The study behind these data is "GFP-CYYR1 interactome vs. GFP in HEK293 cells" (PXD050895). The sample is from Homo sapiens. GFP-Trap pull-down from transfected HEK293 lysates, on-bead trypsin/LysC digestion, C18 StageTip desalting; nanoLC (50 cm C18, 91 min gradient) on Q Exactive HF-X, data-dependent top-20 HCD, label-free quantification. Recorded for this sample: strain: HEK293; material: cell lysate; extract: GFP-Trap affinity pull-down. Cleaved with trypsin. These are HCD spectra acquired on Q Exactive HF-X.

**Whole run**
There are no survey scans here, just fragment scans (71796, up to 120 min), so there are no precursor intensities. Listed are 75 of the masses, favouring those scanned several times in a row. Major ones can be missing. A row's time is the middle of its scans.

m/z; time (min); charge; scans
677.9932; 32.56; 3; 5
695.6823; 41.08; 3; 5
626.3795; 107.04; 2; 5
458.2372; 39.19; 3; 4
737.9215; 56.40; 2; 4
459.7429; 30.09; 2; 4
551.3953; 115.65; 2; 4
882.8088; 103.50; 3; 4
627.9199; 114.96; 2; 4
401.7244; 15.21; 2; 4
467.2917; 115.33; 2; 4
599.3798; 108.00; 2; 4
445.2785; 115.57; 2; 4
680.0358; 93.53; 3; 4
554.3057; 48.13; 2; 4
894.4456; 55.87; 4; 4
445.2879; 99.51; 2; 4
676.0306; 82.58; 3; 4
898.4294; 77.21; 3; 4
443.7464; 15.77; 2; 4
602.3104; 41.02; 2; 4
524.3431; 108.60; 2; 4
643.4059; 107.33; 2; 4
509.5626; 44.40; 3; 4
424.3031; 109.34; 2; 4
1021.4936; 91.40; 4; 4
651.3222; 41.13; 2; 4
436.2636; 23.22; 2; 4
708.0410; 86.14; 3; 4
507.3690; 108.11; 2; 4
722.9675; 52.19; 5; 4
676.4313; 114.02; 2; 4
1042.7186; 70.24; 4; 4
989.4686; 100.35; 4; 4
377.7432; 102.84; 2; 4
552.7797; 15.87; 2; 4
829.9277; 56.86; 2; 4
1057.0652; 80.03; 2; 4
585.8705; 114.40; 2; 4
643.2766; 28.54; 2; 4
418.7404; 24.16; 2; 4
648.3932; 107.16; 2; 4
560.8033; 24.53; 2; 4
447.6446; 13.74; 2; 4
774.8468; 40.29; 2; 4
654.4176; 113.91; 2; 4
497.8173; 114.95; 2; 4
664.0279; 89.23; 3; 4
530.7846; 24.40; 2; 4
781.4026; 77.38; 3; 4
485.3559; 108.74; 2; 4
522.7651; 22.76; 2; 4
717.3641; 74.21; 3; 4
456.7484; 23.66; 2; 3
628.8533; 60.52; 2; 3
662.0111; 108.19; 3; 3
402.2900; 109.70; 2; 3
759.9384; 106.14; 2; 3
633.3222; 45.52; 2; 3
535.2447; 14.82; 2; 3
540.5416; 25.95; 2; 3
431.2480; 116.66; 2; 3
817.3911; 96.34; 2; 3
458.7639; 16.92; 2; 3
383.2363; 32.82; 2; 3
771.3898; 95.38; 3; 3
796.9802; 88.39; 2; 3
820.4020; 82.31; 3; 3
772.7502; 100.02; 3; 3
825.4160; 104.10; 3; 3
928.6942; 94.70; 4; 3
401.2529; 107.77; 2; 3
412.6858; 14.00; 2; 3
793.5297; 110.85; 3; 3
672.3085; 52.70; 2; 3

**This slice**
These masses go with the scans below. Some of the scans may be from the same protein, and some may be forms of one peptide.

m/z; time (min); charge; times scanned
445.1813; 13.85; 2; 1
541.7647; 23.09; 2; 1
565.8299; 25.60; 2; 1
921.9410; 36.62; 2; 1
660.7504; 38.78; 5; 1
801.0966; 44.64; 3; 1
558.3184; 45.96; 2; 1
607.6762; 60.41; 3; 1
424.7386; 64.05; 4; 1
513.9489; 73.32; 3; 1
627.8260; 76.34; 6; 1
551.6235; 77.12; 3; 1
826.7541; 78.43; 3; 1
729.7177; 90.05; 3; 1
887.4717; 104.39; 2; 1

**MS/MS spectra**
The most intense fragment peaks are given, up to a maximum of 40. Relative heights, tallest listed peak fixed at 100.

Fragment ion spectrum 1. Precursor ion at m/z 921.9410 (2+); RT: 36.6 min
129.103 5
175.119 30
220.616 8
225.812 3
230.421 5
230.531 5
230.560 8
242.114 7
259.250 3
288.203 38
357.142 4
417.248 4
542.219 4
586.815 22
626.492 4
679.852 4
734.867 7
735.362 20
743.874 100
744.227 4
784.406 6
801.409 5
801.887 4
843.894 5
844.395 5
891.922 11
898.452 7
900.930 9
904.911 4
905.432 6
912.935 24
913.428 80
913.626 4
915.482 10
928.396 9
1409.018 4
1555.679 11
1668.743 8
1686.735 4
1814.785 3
Sequences that fit:
  [Acetyl]-AQDQGEKENPMRELR, probability 99%
From: Large ribosomal subunit protein uL5 (RPL11, P62913)
Explained peaks:
y1: 175.119
b2: 242.114
y2: 288.203
b3: 357.142
y3: 417.248
b5: 542.219
y9++: 586.815
y11++: 679.852
y12-H2O++: 734.867
y12-NH3++: 735.362
y12++: 743.874
y6-NH3: 784.406
y7-NH3: 898.452
prec-H2O++: 912.935
prec-NH3++: 913.428
y7: 915.482
b8: 928.396
b13: 1555.679
b14: 1668.743

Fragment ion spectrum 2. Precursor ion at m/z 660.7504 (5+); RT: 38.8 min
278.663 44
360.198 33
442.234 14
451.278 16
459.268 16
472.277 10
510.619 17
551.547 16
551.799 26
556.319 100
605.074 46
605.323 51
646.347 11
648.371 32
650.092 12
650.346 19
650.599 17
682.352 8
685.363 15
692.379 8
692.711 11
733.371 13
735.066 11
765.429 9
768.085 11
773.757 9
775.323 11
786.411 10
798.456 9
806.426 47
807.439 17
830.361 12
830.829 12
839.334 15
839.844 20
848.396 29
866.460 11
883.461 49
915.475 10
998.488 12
Sequences that fit:
  KPRS[Phospho]PPRALVLPHIASHHQVDPTEPVGGAR, probability 75%
From: Retrotransposon-derived protein PEG10 (PEG10, Q86TG7), if the peptide is right
Explained peaks:
y6++: 278.663
y4: 360.198
y9++: 442.234
b4-H3PO4: 451.278
y5: 459.268
b13+++: 510.619
y6: 556.319
b11++: 648.371
y7: 685.363
b18+++: 692.379
b18+++ 13C: 692.711
b19+++: 735.066
b13++: 765.429
b20+++: 768.085
y8: 786.411
b21+++: 806.426
y9: 883.461
b24+++: 915.475
y10: 998.488

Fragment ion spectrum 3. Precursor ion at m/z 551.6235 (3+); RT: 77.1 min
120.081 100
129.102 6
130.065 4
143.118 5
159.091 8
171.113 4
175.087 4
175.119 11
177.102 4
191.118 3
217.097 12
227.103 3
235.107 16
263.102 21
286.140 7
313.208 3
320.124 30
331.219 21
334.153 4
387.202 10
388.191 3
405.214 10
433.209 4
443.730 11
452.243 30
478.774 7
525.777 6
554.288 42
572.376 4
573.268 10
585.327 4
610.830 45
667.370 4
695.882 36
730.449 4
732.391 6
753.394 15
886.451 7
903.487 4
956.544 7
Sequences that fit:
  FDGLLGFPGGFVDRR, probability 99%
From: Tudor-interacting repair regulator protein (NUDT16L1, Q9BRJ7)
Explained peaks:
immonium F: 120.081
int(GL-CO): 143.118
int(GL): 171.113
y1: 175.119
a2: 235.107
b2: 263.102
int(DGL): 286.140
y2-H2O: 313.208
b3: 320.124
y2: 331.219
a4: 405.214
b4: 433.209
y8-NH3++: 443.730
y8++: 452.243
y9++: 525.777
y10++: 554.288
int(PGGFVD): 573.268
y11++: 610.830
y12++: 667.370
y13++: 695.882
y14++: 753.394
b9-H2O: 886.451
y8: 903.487
Probable co-eluting peptide: KEDLVFIFWAPESAPLKSK, 4+, precursor 552.05. Ions: y5 572.376, b5 585.327, y7 730.449, b6 732.391, y9 956.544

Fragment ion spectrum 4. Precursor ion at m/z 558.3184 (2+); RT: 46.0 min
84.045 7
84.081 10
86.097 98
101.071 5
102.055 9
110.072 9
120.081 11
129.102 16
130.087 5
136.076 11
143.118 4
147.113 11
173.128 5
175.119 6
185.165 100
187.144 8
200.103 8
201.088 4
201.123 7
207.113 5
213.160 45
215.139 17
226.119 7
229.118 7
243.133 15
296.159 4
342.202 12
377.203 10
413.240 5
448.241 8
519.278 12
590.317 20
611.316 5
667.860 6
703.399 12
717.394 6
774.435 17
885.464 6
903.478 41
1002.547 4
Sequences that fit:
  LVEALAAATEK, probability 99%
From: Tudor-interacting repair regulator protein (NUDT16L1, Q9BRJ7)
Explained peaks:
immonium E-H2O: 84.045
immonium K-NH3: 84.081
immonium L/I: 86.097
immonium E: 102.055
y1-H2O: 129.102
y1-NH3: 130.087
y1: 147.113
a2: 185.165
int(EA): 201.088
int(VE-CO): 201.123
b2: 213.160
int(VE): 229.118
b3: 342.202
y3: 377.203
b4: 413.240
y4: 448.241
y5: 519.278
y6: 590.317
y7: 703.399
y8: 774.435
y9-H2O: 885.464
y9: 903.478
y10: 1002.547

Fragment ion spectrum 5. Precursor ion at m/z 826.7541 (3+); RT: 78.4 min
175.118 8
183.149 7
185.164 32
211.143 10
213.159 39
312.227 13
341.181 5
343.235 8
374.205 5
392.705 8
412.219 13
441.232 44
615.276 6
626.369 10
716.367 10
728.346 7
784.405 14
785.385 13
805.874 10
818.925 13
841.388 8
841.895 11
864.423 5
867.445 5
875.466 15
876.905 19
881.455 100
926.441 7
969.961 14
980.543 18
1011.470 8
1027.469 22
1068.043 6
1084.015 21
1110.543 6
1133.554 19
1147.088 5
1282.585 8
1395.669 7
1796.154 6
Sequences that fit:
  LVVIDSVAAPFRCEFDSQASAPR, probability 90%
From: DNA repair protein XRCC3 (XRCC3, O43542)
Explained peaks:
y1: 175.118
a2: 185.164
b2: 213.159
b3: 312.227
y7: 716.367
y14++: 805.874
y15++: 841.388
y15++ 13C: 841.895
y16++: 876.905
y17++: 926.441
y18++: 969.961
y19++: 1027.469
y20++: 1084.015
y21++: 1133.554
Probable co-eluting peptide: REVDDLGPEVGDIKIIPLYSTLPPQQQQR, 4+, precursor 826.94. Ions: b5 615.276, y6 784.405, y7 881.455, b9 1011.470, b10 1110.543, b12 1282.585, b13 1395.669

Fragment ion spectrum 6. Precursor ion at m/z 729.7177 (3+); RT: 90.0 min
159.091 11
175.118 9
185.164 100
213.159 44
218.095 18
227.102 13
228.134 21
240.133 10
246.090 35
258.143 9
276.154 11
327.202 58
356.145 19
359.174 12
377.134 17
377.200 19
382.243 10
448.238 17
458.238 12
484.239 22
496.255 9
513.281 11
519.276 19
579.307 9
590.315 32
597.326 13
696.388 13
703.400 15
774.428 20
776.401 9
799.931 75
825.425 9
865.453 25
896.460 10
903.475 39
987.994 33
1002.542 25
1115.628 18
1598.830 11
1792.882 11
Relative to scan 4, this peptide measures about 1071.51 Da heavier. Recurring here: that scan's y3, y4, y5, y6, y7, y8, y9 and y10.
Sequences that fit:
  VLNMMPEEKLVEALAAATEK, probability 99%
From: Tudor-interacting repair regulator protein (NUDT16L1, Q9BRJ7)
Explained peaks:
a2: 185.164
b2: 213.159
int(NM-CO): 218.095
int(PE): 227.102
int(LN): 228.134
int(NM): 246.090
y2-H2O: 258.143
y2: 276.154
b3: 327.202
int(PEE): 356.145
int(LNM): 359.174
y3: 377.200
y4: 448.238
b4: 458.238
int(PEEK): 484.239
y5: 519.276
y6: 590.315
int(PEEKL): 597.326
int(PEEKLV): 696.388
y7: 703.400
y8: 774.428
y15++: 799.931
y16++: 865.453
y9: 903.475
y18++: 987.994
y10: 1002.542
y11: 1115.628

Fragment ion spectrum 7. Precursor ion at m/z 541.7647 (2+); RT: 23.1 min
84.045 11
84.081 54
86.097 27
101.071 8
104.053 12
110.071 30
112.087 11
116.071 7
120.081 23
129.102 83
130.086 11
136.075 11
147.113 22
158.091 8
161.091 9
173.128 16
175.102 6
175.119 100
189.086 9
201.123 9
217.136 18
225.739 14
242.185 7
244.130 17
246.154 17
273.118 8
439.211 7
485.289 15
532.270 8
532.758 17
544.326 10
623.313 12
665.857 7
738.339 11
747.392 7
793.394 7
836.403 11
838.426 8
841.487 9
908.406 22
Sequences that fit:
  STRDFSVDR, probability 99%
From: Retrotransposon-derived protein PEG10 (PEG10, Q86TG7)
Explained peaks:
immonium R-NH3: 112.087
immonium F: 120.081
y1-NH3: 158.091
a2: 161.091
y1: 175.119
b2: 189.086
y2-NH3: 273.118
y7-NH3++: 439.211
prec-H2O++: 532.758
y5: 623.313
y6: 738.339
b8: 908.406

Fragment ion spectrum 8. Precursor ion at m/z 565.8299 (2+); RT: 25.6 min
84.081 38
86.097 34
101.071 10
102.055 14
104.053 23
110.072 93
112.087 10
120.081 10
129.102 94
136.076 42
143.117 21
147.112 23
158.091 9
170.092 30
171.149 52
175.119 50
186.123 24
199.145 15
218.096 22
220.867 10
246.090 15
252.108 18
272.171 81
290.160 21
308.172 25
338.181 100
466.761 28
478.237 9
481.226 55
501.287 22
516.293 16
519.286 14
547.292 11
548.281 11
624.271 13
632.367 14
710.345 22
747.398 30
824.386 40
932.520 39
Sequences that fit:
  VVGKDLTVSGR, probability 99%
From: EKC/KEOPS complex subunit LAGE3 (LAGE3, Q14657)
Explained peaks:
immonium K-NH3: 84.081
immonium L/I: 86.097
immonium R-NH3: 112.087
y1-NH3: 158.091
a2: 171.149
y1: 175.119
b2: 199.145
y6-NH3++: 308.172
y9++: 466.761
y5-H2O: 501.287
y10++: 516.293
y5: 519.286
y6: 632.367
y7: 747.398
y9: 932.520

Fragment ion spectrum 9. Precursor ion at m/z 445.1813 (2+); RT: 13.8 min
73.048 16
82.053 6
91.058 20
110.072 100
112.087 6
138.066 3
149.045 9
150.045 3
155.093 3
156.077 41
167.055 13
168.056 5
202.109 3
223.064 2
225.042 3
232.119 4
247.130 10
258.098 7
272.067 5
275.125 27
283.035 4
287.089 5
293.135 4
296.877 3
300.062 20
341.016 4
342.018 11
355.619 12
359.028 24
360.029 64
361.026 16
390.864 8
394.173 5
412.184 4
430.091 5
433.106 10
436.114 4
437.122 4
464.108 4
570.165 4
Sequences that fit: not identified

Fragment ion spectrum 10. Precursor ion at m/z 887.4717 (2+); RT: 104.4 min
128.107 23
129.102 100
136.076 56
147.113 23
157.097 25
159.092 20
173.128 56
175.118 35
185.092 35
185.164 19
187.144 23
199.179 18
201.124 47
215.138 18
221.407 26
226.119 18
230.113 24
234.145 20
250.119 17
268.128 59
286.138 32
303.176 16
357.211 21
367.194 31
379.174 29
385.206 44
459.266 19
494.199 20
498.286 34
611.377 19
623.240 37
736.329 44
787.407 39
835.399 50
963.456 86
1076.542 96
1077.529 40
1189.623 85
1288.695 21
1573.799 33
Sequences that fit:
  VTPSTVLLQVLEDTCR, probability 99%
From: Tether containing UBX domain for GLUT4 (ASPSCR1, Q9BZE9)
Explained peaks:
int(PS-CO): 157.097
a2: 173.128
y1: 175.118
int(PS): 185.092
b2: 201.124
int(TPS-H2O): 268.128
int(TPS): 286.138
a4: 357.211
b4-H2O: 367.194
y3: 379.174
b4: 385.206
y4: 494.199
int(PSTVLL): 611.377
y5: 623.240
y6: 736.329
y14++: 787.407
y7: 835.399
y8: 963.456
y9: 1076.542
y10: 1189.623
y11: 1288.695
y14: 1573.799

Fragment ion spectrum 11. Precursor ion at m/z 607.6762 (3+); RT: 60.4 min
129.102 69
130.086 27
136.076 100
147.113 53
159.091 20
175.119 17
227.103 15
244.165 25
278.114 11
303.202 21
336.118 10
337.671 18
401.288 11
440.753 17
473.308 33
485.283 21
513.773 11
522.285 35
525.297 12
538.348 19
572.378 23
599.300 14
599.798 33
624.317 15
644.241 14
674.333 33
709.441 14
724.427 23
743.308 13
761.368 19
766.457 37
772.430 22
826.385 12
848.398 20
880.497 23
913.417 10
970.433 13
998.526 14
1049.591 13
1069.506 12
Sequences that fit:
  RLTNLSSPEVWHLLR, probability 99%
From: DNA repair protein XRCC3 (XRCC3, O43542)
Explained peaks:
immonium W: 159.091
y1: 175.119
y3: 401.288
b4: 485.283
y8++: 525.297
y4: 538.348
y5: 724.427
b7: 772.430
b9: 998.526
y8: 1049.591

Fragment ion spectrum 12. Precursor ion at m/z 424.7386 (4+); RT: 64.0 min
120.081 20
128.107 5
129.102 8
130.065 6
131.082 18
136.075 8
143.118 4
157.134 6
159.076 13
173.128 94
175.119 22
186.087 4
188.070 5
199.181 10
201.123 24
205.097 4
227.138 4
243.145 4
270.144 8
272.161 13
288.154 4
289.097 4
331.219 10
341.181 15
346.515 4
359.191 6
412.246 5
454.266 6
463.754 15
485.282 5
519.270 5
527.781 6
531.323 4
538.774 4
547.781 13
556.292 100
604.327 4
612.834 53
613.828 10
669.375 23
Sequences that fit:
  SLSALIGQCIHIERR, probability 99%
From: Retrotransposon-derived protein PEG10 (PEG10, Q86TG7)
Explained peaks:
int(SA-CO): 131.082
int(SA): 159.076
a2: 173.128
y1: 175.119
int(GQ): 186.087
b2: 201.123
b3-H2O: 270.144
int(LSA): 272.161
b3: 288.154
int(GQC): 289.097
y2: 331.219
b4-H2O: 341.181
b4: 359.191
y6++: 412.246
b5-H2O: 454.266
y7++: 463.754
y8-NH3++: 519.270
y8++: 527.781
y9-NH3++: 547.781
y9++: 556.292
y10++: 612.834
y11++: 669.375

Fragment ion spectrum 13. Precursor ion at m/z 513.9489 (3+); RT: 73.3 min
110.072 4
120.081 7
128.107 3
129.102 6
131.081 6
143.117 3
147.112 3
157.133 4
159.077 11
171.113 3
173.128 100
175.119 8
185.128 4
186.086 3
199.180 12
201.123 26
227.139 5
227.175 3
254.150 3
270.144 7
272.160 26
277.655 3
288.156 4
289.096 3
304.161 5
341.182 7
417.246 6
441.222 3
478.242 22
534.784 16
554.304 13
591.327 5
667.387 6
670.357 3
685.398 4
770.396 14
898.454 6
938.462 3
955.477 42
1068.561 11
Against scan 12, this peptide measures about 156.10 Da lighter. Recurring here: scan 12's b2, b3 and y1. Shifted by that mass, divided by the ion's charge: that scan's y9++ to 478.242 (y8++ here), y10++ to 534.784 (y9++ here), y11++ to 591.327 (y10++ here).
Sequences that fit:
  SLSALIGQCIHIER, probability 99%
From: Retrotransposon-derived protein PEG10 (PEG10, Q86TG7)
Explained peaks:
immonium H: 110.072
int(SA-CO): 131.081
int(IG-CO): 143.117
int(AL-CO): 157.133
int(SA): 159.077
int(IG): 171.113
a2: 173.128
y1: 175.119
int(AL): 185.128
int(GQ): 186.086
int(LI-CO): 199.180
b2: 201.123
int(LI): 227.175
int(LSA-H2O): 254.150
b3-H2O: 270.144
int(LSA): 272.160
y4++: 277.655
b3: 288.156
int(GQC): 289.096
y2: 304.161
b4-H2O: 341.182
y3: 417.246
y7-NH3++: 441.222
y8++: 478.242
y9++: 534.784
y4: 554.304
y10++: 591.327
y5: 667.387
y12++: 670.357
y6: 770.396
y7: 898.454
y8: 955.477
y9: 1068.561

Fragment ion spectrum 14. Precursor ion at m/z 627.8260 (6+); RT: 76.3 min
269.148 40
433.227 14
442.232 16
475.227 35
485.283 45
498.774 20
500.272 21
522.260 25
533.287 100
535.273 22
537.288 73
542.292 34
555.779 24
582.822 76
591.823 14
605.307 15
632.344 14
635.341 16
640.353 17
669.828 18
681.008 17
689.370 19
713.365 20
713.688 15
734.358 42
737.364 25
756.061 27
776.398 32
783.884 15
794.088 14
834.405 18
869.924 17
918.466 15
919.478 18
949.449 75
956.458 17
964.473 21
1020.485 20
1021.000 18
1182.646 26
Sequences that fit:
  MRPHIFTLSVPFPTPLEAEIAHGSLAPDAEPHQR, probability 90%
From: EKC/KEOPS complex subunit LAGE3 (LAGE3, Q14657)
Explained peaks:
y4++: 269.148
b7-H2O++: 433.227
b7++: 442.232
y8++: 475.227
b8++: 498.774
b4: 522.260
b9-H2O++: 533.287
y4: 537.288
b9++: 542.292
b10-H2O++: 582.822
b10++: 591.823
b5: 635.341
b11++: 640.353
y19+++: 681.008
y20+++: 713.365
y14-H2O++: 734.358
y6: 737.364
y8: 949.449
y18++: 964.473
y9: 1020.485
y19++: 1021.000
b10: 1182.646

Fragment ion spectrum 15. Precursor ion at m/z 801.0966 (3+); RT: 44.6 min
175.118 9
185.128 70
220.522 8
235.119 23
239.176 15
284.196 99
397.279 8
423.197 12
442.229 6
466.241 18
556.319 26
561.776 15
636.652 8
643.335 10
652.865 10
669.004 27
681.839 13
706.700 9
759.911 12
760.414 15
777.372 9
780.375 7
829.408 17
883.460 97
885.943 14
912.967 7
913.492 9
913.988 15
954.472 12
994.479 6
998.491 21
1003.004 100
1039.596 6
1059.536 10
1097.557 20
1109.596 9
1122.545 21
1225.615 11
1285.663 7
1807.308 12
Sequences that fit:
  ALVLPHIASHHQVDPTEPVGGAR, probability 99%
From: Retrotransposon-derived protein PEG10 (PEG10, Q86TG7)
Explained peaks:
y1: 175.118
b2: 185.128
int(PH): 235.119
b3: 284.196
b4: 397.279
y9++: 442.229
y6: 556.319
b12++: 652.865
y13++: 681.839
y20+++: 706.700
b14++: 759.911
b14++ 13C: 760.414
y16++: 829.408
y9: 883.460
y17++: 885.943
y18++: 954.472
y19-NH3++: 994.479
y10: 998.491
y19++: 1003.004
b10: 1039.596
y20++: 1059.536
y11: 1097.557
y12: 1225.615

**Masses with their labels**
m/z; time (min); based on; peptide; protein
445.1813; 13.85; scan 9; no label; -
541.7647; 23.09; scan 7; STRDFSVDR; PEG10
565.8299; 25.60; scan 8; VVGKDLTVSGR; LAGE3
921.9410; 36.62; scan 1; [Acetyl]-AQDQGEKENPMRELR; RPL11
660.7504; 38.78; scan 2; KPRS[Phospho]PPRALVLPHIASHHQVDPTEPVGGAR (uncertain); PEG10, if the peptide is right
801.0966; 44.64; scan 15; ALVLPHIASHHQVDPTEPVGGAR; PEG10
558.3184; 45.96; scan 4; LVEALAAATEK; NUDT16L1
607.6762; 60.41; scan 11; RLTNLSSPEVWHLLR; XRCC3
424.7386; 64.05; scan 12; SLSALIGQCIHIERR; PEG10
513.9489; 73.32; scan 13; SLSALIGQCIHIER; PEG10
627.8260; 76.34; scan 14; MRPHIFTLSVPFPTPLEAEIAHGSLAPDAEPHQR; LAGE3
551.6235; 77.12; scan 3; FDGLLGFPGGFVDRR; NUDT16L1
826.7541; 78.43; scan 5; LVVIDSVAAPFRCEFDSQASAPR; XRCC3
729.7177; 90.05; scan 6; VLNMMPEEKLVEALAAATEK; NUDT16L1
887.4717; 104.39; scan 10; VTPSTVLLQVLEDTCR; ASPSCR1

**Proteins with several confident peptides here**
- Scans 3, 4 and 6: 3 peptides of Tudor-interacting repair regulator protein (NUDT16L1, Q9BRJ7). These scans cover residues 56-70 and 179-198 of its 211 residues.
- Scans 5 and 11: 2 peptides of DNA repair protein XRCC3 (XRCC3, O43542). These scans cover residues 37-51 and 209-231 of its 346 residues.
- Scans 7, 12, 13 and 15: 4 peptides of Retrotransposon-derived protein PEG10 (PEG10, Q86TG7). These scans cover residues 107-115, 226-240 and 256-278 of its 708 residues. Scan 2 may belong here too.
- Scans 8 and 14: 2 peptides of EKC/KEOPS complex subunit LAGE3 (LAGE3, Q14657). These scans cover residues 58-102 of its 143 residues.